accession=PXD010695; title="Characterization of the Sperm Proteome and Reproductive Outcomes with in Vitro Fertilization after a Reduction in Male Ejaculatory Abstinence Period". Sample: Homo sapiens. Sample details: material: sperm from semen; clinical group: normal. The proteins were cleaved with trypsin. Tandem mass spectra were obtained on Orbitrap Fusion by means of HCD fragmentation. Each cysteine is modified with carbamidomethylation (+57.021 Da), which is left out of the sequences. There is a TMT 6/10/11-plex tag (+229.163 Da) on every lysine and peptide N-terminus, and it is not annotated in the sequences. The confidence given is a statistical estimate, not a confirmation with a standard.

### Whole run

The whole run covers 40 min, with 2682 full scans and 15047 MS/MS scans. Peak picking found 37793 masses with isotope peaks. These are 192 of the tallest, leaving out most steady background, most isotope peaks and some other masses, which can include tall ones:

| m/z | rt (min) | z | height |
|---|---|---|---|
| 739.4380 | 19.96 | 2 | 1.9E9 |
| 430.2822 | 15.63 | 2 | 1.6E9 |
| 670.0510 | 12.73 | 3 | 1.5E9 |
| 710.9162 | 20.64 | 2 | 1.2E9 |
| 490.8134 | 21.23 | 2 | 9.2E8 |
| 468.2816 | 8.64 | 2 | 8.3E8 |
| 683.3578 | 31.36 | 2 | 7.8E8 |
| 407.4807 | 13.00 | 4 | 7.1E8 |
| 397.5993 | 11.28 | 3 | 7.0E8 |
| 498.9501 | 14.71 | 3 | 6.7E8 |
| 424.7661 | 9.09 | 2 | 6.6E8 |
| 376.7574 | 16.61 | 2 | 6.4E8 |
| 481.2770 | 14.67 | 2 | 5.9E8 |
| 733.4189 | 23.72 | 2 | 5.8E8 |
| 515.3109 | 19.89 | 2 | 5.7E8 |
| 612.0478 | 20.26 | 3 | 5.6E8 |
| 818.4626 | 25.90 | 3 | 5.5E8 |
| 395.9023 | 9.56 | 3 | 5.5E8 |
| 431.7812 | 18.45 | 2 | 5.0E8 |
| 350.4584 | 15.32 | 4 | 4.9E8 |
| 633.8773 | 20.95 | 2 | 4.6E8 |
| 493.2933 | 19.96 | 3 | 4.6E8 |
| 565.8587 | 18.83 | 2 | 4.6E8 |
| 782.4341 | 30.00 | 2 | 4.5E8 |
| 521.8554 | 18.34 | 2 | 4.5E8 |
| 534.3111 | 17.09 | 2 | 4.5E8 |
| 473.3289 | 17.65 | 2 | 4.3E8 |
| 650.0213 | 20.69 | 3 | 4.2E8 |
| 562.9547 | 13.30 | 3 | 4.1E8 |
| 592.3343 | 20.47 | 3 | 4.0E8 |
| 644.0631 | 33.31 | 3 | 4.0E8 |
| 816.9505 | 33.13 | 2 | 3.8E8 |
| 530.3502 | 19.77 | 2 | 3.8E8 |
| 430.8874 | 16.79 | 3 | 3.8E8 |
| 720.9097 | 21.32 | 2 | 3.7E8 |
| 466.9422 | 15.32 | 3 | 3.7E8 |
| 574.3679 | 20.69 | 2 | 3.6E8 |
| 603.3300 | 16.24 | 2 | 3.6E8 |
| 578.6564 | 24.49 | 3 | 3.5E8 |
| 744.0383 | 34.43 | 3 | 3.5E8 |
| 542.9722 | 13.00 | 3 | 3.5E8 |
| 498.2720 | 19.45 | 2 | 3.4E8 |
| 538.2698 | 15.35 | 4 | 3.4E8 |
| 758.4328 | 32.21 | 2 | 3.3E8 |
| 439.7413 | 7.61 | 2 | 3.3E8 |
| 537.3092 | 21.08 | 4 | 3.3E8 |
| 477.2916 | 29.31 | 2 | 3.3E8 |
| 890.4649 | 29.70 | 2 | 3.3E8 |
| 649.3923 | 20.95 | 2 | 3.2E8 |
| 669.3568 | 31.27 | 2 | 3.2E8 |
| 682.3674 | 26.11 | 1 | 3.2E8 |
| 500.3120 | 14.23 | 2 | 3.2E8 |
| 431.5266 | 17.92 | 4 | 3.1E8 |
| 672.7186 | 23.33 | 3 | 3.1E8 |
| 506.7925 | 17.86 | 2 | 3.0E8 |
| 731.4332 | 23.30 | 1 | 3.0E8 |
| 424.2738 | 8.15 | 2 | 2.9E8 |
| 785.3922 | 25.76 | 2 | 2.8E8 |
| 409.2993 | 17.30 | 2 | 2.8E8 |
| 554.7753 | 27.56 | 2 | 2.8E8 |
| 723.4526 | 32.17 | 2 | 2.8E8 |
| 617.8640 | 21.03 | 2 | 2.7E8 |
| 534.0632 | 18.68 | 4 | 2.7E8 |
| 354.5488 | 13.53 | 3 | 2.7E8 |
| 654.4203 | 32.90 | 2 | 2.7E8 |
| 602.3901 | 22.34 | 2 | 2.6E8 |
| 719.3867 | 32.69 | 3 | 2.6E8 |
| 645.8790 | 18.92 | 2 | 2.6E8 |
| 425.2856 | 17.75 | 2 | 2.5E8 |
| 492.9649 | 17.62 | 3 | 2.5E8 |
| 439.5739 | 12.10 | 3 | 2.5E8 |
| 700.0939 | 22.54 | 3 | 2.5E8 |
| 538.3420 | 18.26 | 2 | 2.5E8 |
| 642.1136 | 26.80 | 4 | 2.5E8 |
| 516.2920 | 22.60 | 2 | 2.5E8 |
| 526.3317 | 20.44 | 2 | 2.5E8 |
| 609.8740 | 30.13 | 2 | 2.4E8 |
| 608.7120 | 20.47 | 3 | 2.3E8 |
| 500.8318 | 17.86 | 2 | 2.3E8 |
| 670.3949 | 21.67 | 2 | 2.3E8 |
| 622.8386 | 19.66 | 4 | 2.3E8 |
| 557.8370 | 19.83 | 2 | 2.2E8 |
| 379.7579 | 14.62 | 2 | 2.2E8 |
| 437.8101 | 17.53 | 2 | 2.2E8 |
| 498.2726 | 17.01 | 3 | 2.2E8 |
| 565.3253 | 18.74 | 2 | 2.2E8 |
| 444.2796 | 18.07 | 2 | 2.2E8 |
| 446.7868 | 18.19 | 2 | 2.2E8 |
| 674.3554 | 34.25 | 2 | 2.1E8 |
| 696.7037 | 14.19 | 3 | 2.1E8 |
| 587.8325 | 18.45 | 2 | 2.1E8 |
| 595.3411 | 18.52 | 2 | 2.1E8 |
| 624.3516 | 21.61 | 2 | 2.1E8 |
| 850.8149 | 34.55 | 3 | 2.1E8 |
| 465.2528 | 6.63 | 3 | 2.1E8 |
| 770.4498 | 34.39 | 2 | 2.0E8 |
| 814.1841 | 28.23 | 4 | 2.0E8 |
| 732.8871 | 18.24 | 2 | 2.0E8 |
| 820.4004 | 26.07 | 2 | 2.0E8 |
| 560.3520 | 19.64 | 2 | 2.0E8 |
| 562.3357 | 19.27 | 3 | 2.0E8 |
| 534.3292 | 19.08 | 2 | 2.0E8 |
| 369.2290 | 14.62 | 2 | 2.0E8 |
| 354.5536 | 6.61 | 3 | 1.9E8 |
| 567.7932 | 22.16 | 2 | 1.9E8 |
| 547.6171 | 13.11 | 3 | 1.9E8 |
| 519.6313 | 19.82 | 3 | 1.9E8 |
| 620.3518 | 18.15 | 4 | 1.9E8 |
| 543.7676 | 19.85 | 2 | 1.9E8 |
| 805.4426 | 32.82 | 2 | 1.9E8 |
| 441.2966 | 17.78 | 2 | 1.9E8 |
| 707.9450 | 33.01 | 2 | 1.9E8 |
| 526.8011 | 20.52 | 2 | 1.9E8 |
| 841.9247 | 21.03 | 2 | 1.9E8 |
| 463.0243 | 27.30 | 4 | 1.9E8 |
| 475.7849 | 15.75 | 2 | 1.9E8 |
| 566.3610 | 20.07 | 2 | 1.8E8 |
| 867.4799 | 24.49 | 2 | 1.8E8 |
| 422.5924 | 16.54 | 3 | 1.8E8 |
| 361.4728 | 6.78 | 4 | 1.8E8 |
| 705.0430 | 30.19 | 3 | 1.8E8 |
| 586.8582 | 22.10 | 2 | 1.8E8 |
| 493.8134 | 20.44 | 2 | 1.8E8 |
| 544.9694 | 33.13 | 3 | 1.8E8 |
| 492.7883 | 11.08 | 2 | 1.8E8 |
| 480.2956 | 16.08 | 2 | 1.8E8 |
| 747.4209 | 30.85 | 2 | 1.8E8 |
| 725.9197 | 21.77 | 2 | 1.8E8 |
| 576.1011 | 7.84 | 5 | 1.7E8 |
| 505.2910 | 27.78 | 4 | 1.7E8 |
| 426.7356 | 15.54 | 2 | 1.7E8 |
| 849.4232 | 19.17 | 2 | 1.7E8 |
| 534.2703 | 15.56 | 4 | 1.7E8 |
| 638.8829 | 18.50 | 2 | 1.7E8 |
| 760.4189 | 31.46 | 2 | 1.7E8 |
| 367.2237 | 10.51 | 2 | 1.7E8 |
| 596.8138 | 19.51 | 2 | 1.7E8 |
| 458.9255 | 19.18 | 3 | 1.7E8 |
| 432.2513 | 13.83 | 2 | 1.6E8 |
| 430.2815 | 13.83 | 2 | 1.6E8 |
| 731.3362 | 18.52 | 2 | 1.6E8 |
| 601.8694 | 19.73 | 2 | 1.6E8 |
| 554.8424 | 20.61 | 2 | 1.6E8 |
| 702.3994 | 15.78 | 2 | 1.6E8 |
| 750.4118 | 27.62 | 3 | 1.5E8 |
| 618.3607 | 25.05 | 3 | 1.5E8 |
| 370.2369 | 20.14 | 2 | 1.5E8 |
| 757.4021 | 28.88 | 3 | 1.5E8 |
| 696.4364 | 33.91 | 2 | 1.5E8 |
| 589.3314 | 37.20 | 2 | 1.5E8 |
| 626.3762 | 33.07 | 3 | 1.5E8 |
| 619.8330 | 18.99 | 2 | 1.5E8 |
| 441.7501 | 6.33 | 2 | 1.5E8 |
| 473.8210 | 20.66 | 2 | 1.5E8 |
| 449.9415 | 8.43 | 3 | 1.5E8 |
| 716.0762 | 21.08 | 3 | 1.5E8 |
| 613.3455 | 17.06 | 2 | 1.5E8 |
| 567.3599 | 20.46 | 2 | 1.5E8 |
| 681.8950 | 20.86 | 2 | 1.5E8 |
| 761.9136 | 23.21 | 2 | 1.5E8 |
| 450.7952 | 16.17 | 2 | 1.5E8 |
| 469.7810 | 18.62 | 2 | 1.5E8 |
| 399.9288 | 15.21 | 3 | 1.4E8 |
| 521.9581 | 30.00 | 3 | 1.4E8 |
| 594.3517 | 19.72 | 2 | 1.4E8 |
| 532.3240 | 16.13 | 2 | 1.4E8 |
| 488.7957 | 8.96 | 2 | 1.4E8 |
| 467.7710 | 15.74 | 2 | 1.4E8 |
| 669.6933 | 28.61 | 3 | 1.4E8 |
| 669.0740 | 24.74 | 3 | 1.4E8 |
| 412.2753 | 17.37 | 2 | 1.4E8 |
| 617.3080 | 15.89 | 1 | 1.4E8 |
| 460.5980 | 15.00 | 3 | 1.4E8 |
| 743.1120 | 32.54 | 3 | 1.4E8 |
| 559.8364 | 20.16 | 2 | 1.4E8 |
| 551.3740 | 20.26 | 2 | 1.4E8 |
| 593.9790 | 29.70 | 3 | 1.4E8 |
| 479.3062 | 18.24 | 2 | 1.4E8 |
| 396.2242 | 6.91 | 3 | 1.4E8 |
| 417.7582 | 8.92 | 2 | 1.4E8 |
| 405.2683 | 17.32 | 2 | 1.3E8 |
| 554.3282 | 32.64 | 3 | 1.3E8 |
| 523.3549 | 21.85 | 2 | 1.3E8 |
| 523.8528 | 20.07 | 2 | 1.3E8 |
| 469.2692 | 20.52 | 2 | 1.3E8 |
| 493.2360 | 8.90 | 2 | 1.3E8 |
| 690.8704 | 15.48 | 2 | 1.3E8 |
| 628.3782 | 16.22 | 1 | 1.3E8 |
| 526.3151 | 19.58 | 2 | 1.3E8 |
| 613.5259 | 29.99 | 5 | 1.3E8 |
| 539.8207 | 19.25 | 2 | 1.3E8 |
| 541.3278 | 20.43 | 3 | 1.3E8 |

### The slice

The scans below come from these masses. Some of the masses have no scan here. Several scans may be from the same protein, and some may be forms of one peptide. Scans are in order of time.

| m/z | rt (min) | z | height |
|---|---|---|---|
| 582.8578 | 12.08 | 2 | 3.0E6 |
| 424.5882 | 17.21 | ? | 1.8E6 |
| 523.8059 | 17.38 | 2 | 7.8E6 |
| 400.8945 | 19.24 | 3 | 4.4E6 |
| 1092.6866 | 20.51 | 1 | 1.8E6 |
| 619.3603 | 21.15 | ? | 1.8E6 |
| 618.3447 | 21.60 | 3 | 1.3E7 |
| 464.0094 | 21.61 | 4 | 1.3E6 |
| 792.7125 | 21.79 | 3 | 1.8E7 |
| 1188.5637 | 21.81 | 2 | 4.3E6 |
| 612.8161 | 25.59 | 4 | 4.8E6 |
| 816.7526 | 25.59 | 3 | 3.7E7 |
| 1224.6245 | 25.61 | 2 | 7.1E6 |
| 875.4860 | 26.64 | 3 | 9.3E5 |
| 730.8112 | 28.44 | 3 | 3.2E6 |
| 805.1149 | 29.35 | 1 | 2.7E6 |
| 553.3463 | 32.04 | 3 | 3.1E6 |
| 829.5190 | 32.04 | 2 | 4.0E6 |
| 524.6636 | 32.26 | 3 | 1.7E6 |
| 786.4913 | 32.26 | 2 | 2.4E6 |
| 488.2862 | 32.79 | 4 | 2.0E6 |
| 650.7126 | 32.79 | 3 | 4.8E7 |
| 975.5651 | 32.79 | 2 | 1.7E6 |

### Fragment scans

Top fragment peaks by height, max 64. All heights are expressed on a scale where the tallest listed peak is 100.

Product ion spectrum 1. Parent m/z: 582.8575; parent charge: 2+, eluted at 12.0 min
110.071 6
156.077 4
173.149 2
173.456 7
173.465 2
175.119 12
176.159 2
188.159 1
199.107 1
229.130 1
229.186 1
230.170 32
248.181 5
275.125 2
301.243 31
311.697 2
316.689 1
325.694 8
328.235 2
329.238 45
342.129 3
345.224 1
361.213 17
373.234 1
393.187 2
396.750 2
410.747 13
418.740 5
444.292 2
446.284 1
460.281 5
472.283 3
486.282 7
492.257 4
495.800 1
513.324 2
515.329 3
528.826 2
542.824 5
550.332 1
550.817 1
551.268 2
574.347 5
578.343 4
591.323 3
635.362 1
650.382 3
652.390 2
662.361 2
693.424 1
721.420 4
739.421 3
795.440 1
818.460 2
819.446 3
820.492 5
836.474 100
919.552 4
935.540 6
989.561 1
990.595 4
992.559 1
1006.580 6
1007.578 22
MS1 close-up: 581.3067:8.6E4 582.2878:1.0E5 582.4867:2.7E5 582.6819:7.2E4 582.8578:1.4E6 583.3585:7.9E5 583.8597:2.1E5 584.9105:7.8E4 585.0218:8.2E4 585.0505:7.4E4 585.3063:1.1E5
Putative peptide: VPSHAVVAR
Estimated confidence: confident, 99%
Runners-up: none
Explained peaks: H immonium (110.071), y1 (175.119), y2-NH3 (229.130), cleaved tag (230.170), a1 (301.243), b4-H2O^2 (316.689), b4^2 (325.694), b1 (329.238), y3 (345.224), b5^2 (361.213), PSHA internal (393.187), b6^2 (410.747), y8^2 (418.740), y4 (444.292), b7^2 (460.281), PSHAV internal (492.257), b8^2 (495.800), b3 (513.324), y5 (515.329), p-NH3^2 (574.347), PSHAVV internal (591.323), y6-NH3 (635.362), b4 (650.382), y6 (652.390), a5 (693.424), b5 (721.420), y7 (739.421), y8-H2O (818.460), y8-NH3 (819.446), b6 (820.492), y8 (836.474), b7 (919.552), b8 (990.595)

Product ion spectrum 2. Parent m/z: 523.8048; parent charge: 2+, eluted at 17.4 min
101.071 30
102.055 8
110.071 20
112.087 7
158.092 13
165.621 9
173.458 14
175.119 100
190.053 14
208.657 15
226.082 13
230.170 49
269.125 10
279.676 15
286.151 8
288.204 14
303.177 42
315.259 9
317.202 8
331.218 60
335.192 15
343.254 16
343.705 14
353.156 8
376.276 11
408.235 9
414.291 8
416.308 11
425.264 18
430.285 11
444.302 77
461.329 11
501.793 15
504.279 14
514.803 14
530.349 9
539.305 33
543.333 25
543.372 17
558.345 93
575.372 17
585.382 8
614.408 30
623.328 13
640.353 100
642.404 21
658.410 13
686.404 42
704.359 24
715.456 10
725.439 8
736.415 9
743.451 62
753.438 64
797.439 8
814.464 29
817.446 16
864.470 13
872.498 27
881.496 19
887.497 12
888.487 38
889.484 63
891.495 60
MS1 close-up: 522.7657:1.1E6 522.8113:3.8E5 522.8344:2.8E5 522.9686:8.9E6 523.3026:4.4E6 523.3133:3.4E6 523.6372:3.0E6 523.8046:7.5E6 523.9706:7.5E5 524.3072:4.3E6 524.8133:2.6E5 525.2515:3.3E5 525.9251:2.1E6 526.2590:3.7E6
Putative peptide: LAEVTER
Estimated confidence: leaning, 80%
Runners-up: none
Explained peaks: E immonium (102.055), R-NH3 immonium (112.087), y1-NH3 (158.092), y1 (175.119), cleaved tag (230.170), y2-H2O (286.151), a1 (315.259), b1 (343.254), b2 (414.291), y4 (504.279), p-H2O^2 (514.803), b3 (543.333), a4 (614.408), b4 (642.404), y6 (704.359), a5 (715.456), b5-H2O (725.439), b5 (743.451), b6 (872.498)
Likely also present: TLNQQLTNHIR [z=3] - y2 (288.204), y3 (425.264), b2 (444.302), y4 (539.305), b3 (558.345), y5 (640.353), b4 (686.404), y6 (753.438), b5 (814.464), y7 (881.496)

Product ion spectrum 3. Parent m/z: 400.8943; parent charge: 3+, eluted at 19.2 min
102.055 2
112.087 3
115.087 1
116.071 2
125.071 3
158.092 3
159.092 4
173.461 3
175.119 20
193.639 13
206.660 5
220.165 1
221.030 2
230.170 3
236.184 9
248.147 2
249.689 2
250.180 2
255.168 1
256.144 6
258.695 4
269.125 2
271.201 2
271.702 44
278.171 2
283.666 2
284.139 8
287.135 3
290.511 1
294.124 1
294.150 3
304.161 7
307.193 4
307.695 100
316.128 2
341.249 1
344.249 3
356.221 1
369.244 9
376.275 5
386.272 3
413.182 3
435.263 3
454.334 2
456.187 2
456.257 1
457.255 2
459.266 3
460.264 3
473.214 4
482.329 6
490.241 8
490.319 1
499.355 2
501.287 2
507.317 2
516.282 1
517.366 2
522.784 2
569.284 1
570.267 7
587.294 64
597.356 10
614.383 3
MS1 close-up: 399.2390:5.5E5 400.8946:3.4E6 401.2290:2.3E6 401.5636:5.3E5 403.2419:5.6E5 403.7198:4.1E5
Putative peptide: RLDPWER
Estimated confidence: confident, 99%
Runners-up: none
Explained peaks: E immonium (102.055), R-NH3 immonium (112.087), y1-NH3 (158.092), W immonium (159.092), y1 (175.119), b1^2 (193.639), cleaved tag (230.170), b2^2 (250.180), PW-CO internal (256.144), PW internal (284.139), y2-NH3 (287.135), y4^2 (294.150), y2 (304.161), b3^2 (307.695), WE internal (316.128), b4^2 (356.221), b1 (386.272), PWE internal (413.182), y3-NH3 (473.214), b2-NH3 (482.329), y3 (490.241), b2 (499.355), y4-H2O (569.284), y4-NH3 (570.267), y4 (587.294), b3-NH3 (597.356), b3 (614.383)

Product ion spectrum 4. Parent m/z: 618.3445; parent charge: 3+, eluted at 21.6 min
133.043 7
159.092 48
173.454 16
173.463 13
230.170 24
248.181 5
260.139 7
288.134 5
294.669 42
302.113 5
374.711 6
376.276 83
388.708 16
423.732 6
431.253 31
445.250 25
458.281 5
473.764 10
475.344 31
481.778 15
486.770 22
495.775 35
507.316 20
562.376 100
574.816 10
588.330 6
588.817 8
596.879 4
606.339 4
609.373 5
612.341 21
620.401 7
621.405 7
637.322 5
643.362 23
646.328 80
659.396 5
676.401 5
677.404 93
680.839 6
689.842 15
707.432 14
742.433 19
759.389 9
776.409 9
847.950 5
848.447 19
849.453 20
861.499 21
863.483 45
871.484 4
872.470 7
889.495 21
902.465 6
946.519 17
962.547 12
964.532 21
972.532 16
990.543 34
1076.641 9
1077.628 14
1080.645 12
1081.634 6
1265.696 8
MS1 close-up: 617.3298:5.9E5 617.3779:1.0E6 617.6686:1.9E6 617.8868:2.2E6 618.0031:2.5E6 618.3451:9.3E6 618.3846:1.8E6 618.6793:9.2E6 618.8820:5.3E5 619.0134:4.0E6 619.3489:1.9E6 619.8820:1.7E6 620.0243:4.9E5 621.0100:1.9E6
Putative peptide: RSDTSLTWN[+0.9840]SVK
Estimated confidence: confident, 99%
Runners-up: none
Explained peaks: W immonium (159.092), cleaved tag (230.170), TW-CO internal (260.139), TW internal (288.134), b3^2 (294.669), WN[+0.9840] internal (302.113), y1 (376.276), b5^2 (388.708), y5-NH3^2 (423.732), b6^2 (445.250), y6-H2O^2 (473.764), y2 (475.344), b7-H2O^2 (486.770), b7^2 (495.775), y3 (562.376), b3 (588.330), b8^2 (588.817), p-H2O^3 (612.341), b9-H2O^2 (637.322), b9^2 (646.328), y4-H2O (659.396), y4 (677.404), b10-H2O^2 (680.839), b10^2 (689.842), b5-NH3 (759.389), b5 (776.409), a6 (861.499), y5 (863.483), b6-H2O (871.484), b6-NH3 (872.470), b6 (889.495), y6-H2O (946.519), a7 (962.547), y6 (964.532), b7-H2O (972.532), b7 (990.543), y9 (1265.696)

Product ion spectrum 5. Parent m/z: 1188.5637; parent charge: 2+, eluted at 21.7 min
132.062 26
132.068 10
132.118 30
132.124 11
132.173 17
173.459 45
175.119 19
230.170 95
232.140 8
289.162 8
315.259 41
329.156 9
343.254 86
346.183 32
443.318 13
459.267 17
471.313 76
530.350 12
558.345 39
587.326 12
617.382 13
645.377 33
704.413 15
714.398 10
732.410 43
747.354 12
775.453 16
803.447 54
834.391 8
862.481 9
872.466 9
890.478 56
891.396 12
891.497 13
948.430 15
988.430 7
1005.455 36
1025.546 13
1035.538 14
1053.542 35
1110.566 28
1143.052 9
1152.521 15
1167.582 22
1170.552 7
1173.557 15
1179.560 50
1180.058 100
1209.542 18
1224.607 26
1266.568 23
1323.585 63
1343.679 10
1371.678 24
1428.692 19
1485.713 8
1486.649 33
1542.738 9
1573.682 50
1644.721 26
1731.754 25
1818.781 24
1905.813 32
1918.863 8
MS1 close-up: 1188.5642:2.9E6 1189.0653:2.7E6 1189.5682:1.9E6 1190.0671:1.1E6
Putative peptide: LQSSSASYGGGFGGGSCQLGGGR
Estimated confidence: confident, 99%
Runners-up: none
Explained peaks: y1 (175.119), cleaved tag (230.170), y2 (232.140), y3 (289.162), a1 (315.259), y4-NH3 (329.156), b1 (343.254), y4 (346.183), a2 (443.318), y5 (459.267), b2 (471.313), a3 (530.350), b3 (558.345), y6 (587.326), a4 (617.382), b4 (645.377), a5 (704.413), b5-H2O (714.398), b5 (732.410), y7 (747.354), a6 (775.453), b6 (803.447), y8 (834.391), a7 (862.481), b7-H2O (872.466), b7 (890.478), y10 (948.430), y11-NH3 (988.430), y11 (1005.455), a8 (1025.546), b8-H2O (1035.538), b8 (1053.542), b9 (1110.566), y12 (1152.521), b10 (1167.582), p-H2O^2 (1179.560), p-NH3^2 (1180.058), y13 (1209.542), b11 (1224.607), y14 (1266.568), y15 (1323.585), a12 (1343.679), b12 (1371.678), b13 (1428.692), b14 (1485.713), y16 (1486.649), b15 (1542.738), y17 (1573.682), y18 (1644.721), y19 (1731.754), y20 (1818.781), y21 (1905.813)

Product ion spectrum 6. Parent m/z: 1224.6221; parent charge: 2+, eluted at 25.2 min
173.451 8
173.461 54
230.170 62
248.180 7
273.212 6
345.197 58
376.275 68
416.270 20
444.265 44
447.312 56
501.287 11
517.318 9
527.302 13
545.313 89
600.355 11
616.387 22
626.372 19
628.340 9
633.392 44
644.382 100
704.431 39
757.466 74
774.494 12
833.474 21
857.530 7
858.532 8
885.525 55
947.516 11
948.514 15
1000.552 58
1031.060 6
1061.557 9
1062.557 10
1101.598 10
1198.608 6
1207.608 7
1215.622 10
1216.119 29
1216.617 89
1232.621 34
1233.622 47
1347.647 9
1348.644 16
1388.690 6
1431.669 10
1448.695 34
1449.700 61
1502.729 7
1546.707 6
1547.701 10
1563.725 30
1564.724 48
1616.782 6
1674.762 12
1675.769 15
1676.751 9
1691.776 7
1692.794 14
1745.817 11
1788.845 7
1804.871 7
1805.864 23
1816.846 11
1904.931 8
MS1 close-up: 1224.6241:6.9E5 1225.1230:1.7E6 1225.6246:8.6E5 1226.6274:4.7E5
Putative peptide: DVTVLQN[+0.9840]TDGNNNEAWAK
Estimated confidence: confident, 99%
Runners-up: none
Explained peaks: cleaved tag (230.170), b1 (345.197), y1 (376.275), a2 (416.270), b2 (444.265), y2 (447.312), a3 (517.318), b3-H2O (527.302), b3 (545.313), a4 (616.387), b4-H2O (626.372), y3 (633.392), b4 (644.382), y4 (704.431), b5 (757.466), y5 (833.474), a6 (857.530), a6+i (858.532), b6 (885.525), y6 (947.516), b7 (1000.552), y7 (1061.557), y7+i (1062.557), b8 (1101.598), b9-H2O (1198.608), p-H2O^2 (1215.622), p-NH3^2 (1216.119), b9 (1216.617), y9 (1232.621), y9+i (1233.622), y10 (1347.647), y11-NH3 (1431.669), y11 (1448.695), y12-NH3 (1546.707), y12-NH3+i (1547.701), y12 (1563.725), y12+i (1564.724), y13-NH3 (1674.762), y13-NH3+i (1675.769), y13 (1691.776), y14 (1804.871)

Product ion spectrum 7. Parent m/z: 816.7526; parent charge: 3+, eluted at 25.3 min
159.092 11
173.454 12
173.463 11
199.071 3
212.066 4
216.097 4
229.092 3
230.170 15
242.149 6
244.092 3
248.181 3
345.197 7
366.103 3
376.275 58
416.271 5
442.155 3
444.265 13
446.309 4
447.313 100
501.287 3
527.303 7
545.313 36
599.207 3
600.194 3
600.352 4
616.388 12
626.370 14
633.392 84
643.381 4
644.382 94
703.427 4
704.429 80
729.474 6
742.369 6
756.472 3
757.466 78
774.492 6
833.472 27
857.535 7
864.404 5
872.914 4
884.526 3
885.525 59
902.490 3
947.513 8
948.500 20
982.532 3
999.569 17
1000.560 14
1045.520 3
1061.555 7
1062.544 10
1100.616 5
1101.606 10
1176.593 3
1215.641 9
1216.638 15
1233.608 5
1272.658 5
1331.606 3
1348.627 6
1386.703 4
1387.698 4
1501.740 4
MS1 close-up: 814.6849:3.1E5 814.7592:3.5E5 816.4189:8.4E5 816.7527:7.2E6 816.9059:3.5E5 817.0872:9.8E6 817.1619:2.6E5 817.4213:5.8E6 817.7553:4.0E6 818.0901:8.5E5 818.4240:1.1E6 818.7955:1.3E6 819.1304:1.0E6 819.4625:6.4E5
The same neutral mass as scan 6, at another charge and at about the same time. A modification may sit on another residue here, which would move the fragments between the two sites. The peaks in common include scan 6's b5, b6, y1, y2, y3, y4, y5 and y6.
Putative peptide: DVTVLQNTDGNN[+0.9840]NEAWAK
Estimated confidence: tentative, 55%
Runners-up: DVTVLQNTDGNNN[+0.9840]EAWAK - doubtful, 35%; DVTVLQNTDGN[+0.9840]NNEAWAK - doubtful, 10%
The doubt is over which residue is modified.
Explained peaks under the best match: W immonium (159.092), NT internal (216.097), cleaved tag (230.170), LQ internal (242.149), NE internal (244.092), b1 (345.197), y1 (376.275), a2 (416.271), b2 (444.265), y2 (447.313), b3-H2O (527.303), b3 (545.313), a4 (616.388), b4-H2O (626.370), y3 (633.392), b4 (644.382), y4 (704.429), a5 (729.474), b5 (757.466), y5 (833.472), a6 (857.535), b6 (885.525), y6 (947.513), b7-NH3 (982.532), b7 (999.569), y7-NH3 (1045.520), y7 (1062.544), b8 (1100.616), y8 (1176.593), b9 (1215.641), y9 (1233.608), b10 (1272.658), y10-NH3 (1331.606), y10 (1348.627), b11 (1386.703), b11+i (1387.698), b12 (1501.740)

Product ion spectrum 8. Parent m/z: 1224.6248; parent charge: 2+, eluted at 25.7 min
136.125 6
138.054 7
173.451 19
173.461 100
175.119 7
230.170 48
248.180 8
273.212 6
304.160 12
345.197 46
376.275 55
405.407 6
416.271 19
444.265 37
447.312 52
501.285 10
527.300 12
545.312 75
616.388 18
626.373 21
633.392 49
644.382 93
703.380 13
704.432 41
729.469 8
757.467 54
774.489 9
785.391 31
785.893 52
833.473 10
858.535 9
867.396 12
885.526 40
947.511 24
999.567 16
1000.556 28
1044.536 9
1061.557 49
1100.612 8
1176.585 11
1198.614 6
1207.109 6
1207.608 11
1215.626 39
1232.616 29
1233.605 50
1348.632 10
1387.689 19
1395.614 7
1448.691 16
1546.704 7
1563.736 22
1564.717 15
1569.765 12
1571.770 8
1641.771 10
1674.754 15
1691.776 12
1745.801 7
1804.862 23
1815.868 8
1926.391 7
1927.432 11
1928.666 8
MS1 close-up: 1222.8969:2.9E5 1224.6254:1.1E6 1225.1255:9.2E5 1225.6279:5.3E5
The same precursor as scan 6. A modification may sit on another residue here, which would move the fragments between the two sites. The peaks in common include scan 6's y3, y4, y5, y6, y7, y12, y13 and y14.
Putative peptide: DVTVLQNTDGN[+0.9840]NNEAWAK
Estimated confidence: confident, 99%
Runners-up: none
Explained peaks: cleaved tag (230.170), b1 (345.197), y1 (376.275), a2 (416.271), b2 (444.265), y2 (447.312), b3-H2O (527.300), b3 (545.312), a4 (616.388), b4-H2O (626.373), y3 (633.392), b4 (644.382), y4 (704.432), a5 (729.469), b5 (757.467), y5 (833.473), b6 (885.526), y6 (947.511), b7 (999.567), y7-NH3 (1044.536), y7 (1061.557), b8 (1100.612), y8 (1176.585), b9-NH3 (1198.614), y9 (1233.605), y10 (1348.632), b11 (1387.689), y12-NH3 (1546.704), y12 (1563.736), y13-NH3 (1674.754), y13 (1691.776), y14 (1804.862), b15 (1815.868)

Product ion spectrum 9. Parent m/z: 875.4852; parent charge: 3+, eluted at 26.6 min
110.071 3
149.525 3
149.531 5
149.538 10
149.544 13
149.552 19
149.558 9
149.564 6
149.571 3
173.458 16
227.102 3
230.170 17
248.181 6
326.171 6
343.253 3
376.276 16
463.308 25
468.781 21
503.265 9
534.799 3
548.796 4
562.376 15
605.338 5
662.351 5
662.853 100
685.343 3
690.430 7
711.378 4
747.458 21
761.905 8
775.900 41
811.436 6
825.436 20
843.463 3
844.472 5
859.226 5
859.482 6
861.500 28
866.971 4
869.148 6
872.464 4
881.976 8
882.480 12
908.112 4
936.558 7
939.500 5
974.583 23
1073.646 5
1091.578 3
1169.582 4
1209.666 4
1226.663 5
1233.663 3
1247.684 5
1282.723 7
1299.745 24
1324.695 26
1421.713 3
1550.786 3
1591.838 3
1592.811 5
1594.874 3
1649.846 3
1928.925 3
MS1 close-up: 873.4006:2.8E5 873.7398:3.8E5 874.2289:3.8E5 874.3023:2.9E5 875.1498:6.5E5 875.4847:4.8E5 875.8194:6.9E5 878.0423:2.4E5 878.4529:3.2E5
Putative peptide: SKFDCLDPEVLNGQVSK at M+1
Estimated confidence: confident, 99%
Runners-up: none
Explained peaks: PE internal (227.102), cleaved tag (230.170), LDP internal (326.171), y1 (376.276), y2 (463.308), b4^2 (468.781), b5^2 (548.796), y3 (562.376), b6^2 (605.338), b7^2 (662.853), y4 (690.430), b8^2 (711.378), y5 (747.458), b9^2 (775.900), b10^2 (825.436), y6-NH3 (844.472), y6 (861.500), p-H2O^3 (869.148), b11^2 (881.976), b11^2+i (882.480), b4 (936.558), y7 (974.583), y8 (1073.646), b6 (1209.666), y10-NH3 (1282.723), y10 (1299.745), b7 (1324.695), b9 (1550.786), b10 (1649.846)

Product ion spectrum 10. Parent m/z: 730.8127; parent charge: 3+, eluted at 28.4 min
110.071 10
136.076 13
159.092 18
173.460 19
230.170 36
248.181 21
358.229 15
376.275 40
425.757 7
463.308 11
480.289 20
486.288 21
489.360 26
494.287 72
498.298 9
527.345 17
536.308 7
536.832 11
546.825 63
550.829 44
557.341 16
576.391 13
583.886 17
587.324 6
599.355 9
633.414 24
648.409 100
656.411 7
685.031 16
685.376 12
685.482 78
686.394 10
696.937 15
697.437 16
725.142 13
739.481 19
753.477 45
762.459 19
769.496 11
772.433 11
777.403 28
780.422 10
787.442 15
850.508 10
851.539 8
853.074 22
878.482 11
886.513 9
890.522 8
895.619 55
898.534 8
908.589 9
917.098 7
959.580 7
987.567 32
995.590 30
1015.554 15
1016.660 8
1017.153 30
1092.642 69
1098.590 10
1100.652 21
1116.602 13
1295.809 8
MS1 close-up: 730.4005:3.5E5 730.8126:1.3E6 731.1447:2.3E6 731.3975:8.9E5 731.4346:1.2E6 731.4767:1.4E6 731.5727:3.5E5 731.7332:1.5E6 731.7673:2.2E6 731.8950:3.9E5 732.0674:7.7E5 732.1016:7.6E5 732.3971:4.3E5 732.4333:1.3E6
Putative peptide: QQPIKLEPLPVLK
Estimated confidence: confident, 99%
Runners-up: none
Explained peaks: cleaved tag (230.170), b1 (358.229), y1 (376.275), b2 (486.288), y2 (489.360), b5^2 (527.345), b6^2 (583.886), b7^2 (648.409), y4 (685.482), b8^2 (696.937), b8^2+i (697.437), p-NH3^3 (725.142), b9^2 (753.477), b11^2 (851.539), y11^2 (853.074), y6 (895.619), y12-NH3^2 (908.589), y12^2 (917.098), b7 (1295.809)
Likely also present: EEVVTVETWQEGSLK [z=3] - y3 (576.391), b3 (587.324), y4 (633.414), b4 (686.394), y5 (762.459), b5 (787.442), b6 (886.513), b7 (1015.554), b8 (1116.602)

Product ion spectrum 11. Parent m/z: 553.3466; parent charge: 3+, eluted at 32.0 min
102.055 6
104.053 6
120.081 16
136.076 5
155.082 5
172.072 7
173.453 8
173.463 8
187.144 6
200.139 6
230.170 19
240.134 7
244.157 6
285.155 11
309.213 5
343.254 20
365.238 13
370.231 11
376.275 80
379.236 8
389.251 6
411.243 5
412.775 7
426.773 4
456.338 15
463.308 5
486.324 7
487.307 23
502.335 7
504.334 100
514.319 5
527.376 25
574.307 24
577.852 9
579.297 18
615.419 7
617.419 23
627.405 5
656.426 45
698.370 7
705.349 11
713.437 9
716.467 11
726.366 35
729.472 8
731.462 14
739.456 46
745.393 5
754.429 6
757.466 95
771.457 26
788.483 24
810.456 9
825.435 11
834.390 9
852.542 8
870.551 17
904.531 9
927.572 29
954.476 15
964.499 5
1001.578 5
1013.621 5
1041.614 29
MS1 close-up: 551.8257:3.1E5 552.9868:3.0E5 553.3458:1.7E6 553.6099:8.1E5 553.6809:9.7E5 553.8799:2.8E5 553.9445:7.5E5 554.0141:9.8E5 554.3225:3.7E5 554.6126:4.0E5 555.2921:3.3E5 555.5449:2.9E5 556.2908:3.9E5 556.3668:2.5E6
Putative peptide: ILAETLGNLQK
Estimated confidence: confident, 99%
Runners-up: none
Explained peaks: E immonium (102.055), GN internal (172.072), cleaved tag (230.170), y2-NH3^2 (244.157), LGN internal (285.155), y3^2 (309.213), b1 (343.254), y1 (376.275), b2 (456.338), y2-H2O (486.324), y2-NH3 (487.307), y2 (504.334), b3 (527.376), y3 (617.419), a5 (729.472), y4 (731.462), b5-H2O (739.456), b5 (757.466), y5-NH3 (771.457), y5 (788.483), b6-H2O (852.542), b6 (870.551), b7 (927.572), a8 (1013.621), b8 (1041.614)

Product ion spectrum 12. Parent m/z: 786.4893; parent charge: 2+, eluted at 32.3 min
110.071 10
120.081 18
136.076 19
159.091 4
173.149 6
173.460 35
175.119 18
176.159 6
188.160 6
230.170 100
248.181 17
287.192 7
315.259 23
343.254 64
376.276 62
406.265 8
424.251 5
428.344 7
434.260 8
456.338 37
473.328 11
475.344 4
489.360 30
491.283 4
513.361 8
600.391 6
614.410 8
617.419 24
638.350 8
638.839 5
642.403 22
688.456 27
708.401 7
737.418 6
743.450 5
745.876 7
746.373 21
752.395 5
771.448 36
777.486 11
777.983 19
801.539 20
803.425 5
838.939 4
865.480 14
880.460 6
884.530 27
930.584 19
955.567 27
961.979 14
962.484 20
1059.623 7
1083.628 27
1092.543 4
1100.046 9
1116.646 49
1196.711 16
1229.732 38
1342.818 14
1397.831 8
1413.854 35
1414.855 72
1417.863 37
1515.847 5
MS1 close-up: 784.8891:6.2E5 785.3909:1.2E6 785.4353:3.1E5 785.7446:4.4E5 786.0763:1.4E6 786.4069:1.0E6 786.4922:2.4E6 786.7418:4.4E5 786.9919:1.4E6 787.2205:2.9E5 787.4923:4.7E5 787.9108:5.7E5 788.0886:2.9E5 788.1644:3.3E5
Putative peptide: LIGEELAQLK
Estimated confidence: confident, 99%
Runners-up: none
Explained peaks: cleaved tag (230.170), a1 (315.259), b1 (343.254), y1 (376.276), a2 (428.344), b2 (456.338), y2 (489.360), b3 (513.361), y3-NH3 (600.391), a4 (614.410), y3 (617.419), b4 (642.403), y4 (688.456), a5 (743.450), b5 (771.448), p-H2O^2 (777.486), p-NH3^2 (777.983), y5 (801.539), b6 (884.530), y6 (930.584), b7 (955.567), y7 (1059.623), b8 (1083.628), y8 (1116.646), b9 (1196.711), y9 (1229.732)

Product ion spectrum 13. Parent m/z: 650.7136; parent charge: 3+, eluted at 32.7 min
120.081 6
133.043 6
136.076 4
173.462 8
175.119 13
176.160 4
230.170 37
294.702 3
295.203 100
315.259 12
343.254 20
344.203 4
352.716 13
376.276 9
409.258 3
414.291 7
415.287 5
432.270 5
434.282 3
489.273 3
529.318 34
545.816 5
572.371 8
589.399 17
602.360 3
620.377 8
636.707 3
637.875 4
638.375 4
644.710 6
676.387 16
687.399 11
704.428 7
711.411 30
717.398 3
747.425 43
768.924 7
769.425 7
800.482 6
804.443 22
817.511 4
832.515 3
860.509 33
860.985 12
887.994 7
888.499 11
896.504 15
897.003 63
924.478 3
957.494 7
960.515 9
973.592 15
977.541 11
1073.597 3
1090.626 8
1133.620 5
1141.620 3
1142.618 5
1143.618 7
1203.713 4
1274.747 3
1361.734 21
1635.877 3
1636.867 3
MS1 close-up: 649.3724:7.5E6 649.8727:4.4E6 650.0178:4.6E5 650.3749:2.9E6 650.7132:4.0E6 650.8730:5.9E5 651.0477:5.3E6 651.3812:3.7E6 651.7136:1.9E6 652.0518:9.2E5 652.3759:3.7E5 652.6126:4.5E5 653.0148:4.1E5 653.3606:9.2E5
Putative peptide: LADFALLCLDGKR
Estimated confidence: confident, 99%
Runners-up: none
Explained peaks: F immonium (120.081), C(cam) immonium (133.043), y1 (175.119), cleaved tag (230.170), y3^2 (295.203), a1 (315.259), b1 (343.254), y4-NH3^2 (344.203), y4^2 (352.716), y5^2 (409.258), b2 (414.291), GK internal (415.287), y6^2 (489.273), b3 (529.318), y7^2 (545.816), y3-NH3 (572.371), y3 (589.399), y8^2 (602.360), y9^2 (637.875), y9^2+i (638.375), p-H2O^3 (644.710), b4 (676.387), y4-NH3 (687.399), y4 (704.428), y10^2 (711.411), b5 (747.425), y11^2 (768.924), y11^2+i (769.425), y5-NH3 (800.482), y12^2 (804.443), y5 (817.511), a6 (832.515), b6 (860.509), y6-NH3 (960.515), b7 (973.592), y6 (977.541), y7-NH3 (1073.597), y7 (1090.626), b8 (1133.620), y8 (1203.713), y9 (1274.747), b10 (1361.734)

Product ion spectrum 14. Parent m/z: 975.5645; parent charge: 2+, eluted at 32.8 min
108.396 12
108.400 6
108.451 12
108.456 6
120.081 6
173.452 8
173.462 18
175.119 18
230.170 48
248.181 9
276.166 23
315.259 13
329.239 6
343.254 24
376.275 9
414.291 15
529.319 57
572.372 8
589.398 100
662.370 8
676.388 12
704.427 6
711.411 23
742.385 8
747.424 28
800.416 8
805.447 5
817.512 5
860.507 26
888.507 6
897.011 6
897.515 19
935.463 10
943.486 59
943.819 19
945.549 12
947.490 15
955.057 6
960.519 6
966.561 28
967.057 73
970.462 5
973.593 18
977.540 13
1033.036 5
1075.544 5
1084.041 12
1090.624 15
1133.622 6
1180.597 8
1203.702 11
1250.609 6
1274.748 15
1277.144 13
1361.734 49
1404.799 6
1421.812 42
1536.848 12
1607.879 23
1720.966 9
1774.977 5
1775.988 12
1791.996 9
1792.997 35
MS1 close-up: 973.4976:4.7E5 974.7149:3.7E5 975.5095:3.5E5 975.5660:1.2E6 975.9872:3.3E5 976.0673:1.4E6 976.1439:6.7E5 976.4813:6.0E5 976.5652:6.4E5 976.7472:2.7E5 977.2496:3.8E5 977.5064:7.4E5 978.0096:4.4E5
Same neutral mass as scan 13, in a different charge state and at about the same time. Shared peaks include scan 13's y3, y4, y5, y6, y7, y8, y9 and y10^2.
Putative peptide: LADFALLCLDGKR
Estimated confidence: confident, 99%
Runners-up: none
Explained peaks: F immonium (120.081), y1 (175.119), cleaved tag (230.170), a1 (315.259), b1 (343.254), b2 (414.291), b3 (529.319), y3-NH3 (572.372), y3 (589.398), b4 (676.388), y4 (704.427), y10^2 (711.411), b5 (747.424), y5 (817.512), b6 (860.507), b12^2 (888.507), y6-NH3 (960.519), p-H2O^2 (966.561), p-NH3^2 (967.057), b7 (973.593), y6 (977.540), y7 (1090.624), b8 (1133.622), y8 (1203.702), y9 (1274.748), b10 (1361.734), y10-NH3 (1404.799), y10 (1421.812), y11 (1536.848), y12 (1607.879)

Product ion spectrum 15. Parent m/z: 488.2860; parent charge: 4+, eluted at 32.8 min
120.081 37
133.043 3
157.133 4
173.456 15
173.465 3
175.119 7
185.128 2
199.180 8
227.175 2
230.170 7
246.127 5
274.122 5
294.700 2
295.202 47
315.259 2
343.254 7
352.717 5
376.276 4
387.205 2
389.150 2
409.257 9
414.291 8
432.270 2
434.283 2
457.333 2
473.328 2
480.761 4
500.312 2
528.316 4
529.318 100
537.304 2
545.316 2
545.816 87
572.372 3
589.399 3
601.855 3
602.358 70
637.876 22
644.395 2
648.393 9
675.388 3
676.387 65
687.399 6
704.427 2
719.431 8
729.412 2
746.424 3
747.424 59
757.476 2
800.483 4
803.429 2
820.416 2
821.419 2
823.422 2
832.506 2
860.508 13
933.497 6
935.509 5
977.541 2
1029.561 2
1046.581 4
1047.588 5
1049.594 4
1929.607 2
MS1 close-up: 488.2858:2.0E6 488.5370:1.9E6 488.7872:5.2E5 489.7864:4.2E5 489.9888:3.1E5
Same neutral mass as scan 14, in a different charge state and at about the same time. Shared peaks include scan 14's b3, b4, b5, b6, y1, y3, y4 and y6.
Putative peptide: LADFALLCLDGKR
Estimated confidence: confident, 99%
Runners-up: none
Explained peaks: F immonium (120.081), C(cam) immonium (133.043), AL-CO internal (157.133), y1 (175.119), AL internal (185.128), LL-CO internal (199.180), LL internal (227.175), cleaved tag (230.170), LC-CO internal (246.127), LC internal (274.122), y3^2 (295.202), a1 (315.259), b1 (343.254), y4^2 (352.717), LLC internal (387.205), CLD internal (389.150), y5^2 (409.257), b2 (414.291), y6-NH3^2 (480.761), b3 (529.318), y7-NH3^2 (537.304), y7^2 (545.816), y3-NH3 (572.372), y3 (589.399), y8^2 (602.358), y9^2 (637.876), a4 (648.393), b4 (676.387), y4-NH3 (687.399), y4 (704.427), a5 (719.431), b5-H2O (729.412), b5 (747.424), y5-NH3 (800.483), b6 (860.508), y6 (977.541)

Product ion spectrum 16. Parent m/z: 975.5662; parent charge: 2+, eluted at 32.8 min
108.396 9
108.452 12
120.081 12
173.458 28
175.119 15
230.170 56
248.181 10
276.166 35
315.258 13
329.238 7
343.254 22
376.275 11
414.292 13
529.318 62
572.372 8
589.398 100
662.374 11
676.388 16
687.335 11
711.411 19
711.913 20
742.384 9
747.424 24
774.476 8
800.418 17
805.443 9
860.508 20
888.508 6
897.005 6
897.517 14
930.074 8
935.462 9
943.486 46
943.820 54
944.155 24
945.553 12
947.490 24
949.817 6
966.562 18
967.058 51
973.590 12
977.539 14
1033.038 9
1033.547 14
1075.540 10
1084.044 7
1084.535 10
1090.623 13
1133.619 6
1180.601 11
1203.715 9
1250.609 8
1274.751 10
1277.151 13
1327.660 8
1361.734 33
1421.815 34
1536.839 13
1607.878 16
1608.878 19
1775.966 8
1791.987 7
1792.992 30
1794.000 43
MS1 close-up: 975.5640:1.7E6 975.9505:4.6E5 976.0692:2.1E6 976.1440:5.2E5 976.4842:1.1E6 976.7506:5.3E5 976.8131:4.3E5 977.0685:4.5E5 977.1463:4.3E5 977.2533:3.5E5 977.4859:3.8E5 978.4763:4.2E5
Same neutral mass as scan 13, at another charge and at about the same time. Shared peaks include that scan's b10, y1, y3, y6, y7, y8, y9 and y10^2.
Putative peptide: LADFALLCLDGKR
Estimated confidence: confident, 99%
Runners-up: none
Explained peaks: F immonium (120.081), y1 (175.119), cleaved tag (230.170), a1 (315.258), b1 (343.254), b2 (414.292), b3 (529.318), y3-NH3 (572.372), y3 (589.398), b4 (676.388), y10^2 (711.411), y10^2+i (711.913), b5 (747.424), b6 (860.508), b12^2 (888.508), p-H2O^2 (966.562), p-NH3^2 (967.058), b7 (973.590), y6 (977.539), y7 (1090.623), b8 (1133.619), y8 (1203.715), y9 (1274.751), b10 (1361.734), y10 (1421.815), y11 (1536.839), y12 (1607.878), y12+i (1608.878)

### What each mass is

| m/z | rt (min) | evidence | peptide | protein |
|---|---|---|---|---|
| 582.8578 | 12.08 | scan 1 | VPSHAVVAR | LTF |
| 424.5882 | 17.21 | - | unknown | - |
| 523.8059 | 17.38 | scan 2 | LAEVTER (uncertain) | DNAH6, if the peptide is right |
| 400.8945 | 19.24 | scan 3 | RLDPWER | DNAH6 |
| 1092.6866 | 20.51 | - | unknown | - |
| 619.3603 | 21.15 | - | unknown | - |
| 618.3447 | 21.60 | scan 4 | RSDTSLTWN[+0.9840]SVK | LTF |
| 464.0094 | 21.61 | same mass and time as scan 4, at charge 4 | RSDTSLTWN[+0.9840]SVK | LTF |
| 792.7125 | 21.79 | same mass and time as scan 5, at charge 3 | LQSSSASYGGGFGGGSCQLGGGR | KRT13 (or a close relative), a contaminant |
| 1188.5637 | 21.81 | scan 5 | LQSSSASYGGGFGGGSCQLGGGR | KRT13 (or a close relative), a contaminant |
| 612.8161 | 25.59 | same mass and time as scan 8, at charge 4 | DVTVLQNTDGN[+0.9840]NNEAWAK | LTF |
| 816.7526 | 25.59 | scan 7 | DVTVLQNTDGNN[+0.9840]NEAWAK (site uncertain) | LTF |
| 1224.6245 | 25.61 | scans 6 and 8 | DVTVLQN[+0.9840]TDGNNNEAWAK | LTF |
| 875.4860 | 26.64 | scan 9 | SKFDCLDPEVLNGQVSK at M+1 | DNAH6 |
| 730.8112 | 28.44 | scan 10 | QQPIKLEPLPVLK | DNAH6 |
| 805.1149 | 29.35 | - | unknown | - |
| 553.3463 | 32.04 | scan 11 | ILAETLGNLQK | DNAH6 |
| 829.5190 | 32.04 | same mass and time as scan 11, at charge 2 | ILAETLGNLQK | DNAH6 |
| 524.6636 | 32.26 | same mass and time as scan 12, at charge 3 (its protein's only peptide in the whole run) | LIGEELAQLK | ATXN3 (rests on one peptide) |
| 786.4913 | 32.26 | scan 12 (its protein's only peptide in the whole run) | LIGEELAQLK | ATXN3 (rests on one peptide) |
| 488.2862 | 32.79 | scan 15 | LADFALLCLDGKR | LTF |
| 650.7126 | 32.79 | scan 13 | LADFALLCLDGKR | LTF |
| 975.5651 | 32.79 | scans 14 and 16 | LADFALLCLDGKR | LTF |

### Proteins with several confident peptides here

- Scans 1, 4, 6, 7, 8, 13, 14, 15 and 16: 4 peptides of Lactotransferrin (LTF, P02788). These scans cover residues 269-277, 462-473, 566-583 and 587-599 of its 710 residues.
- Scans 3, 9, 10 and 11: 4 peptides of Dynein axonemal heavy chain 6 (DNAH6, Q9C0G6). These scans cover residues 67-79, 909-925, 1765-1775 and 2046-2052 of its 4158 residues. Scan 2 may belong here too.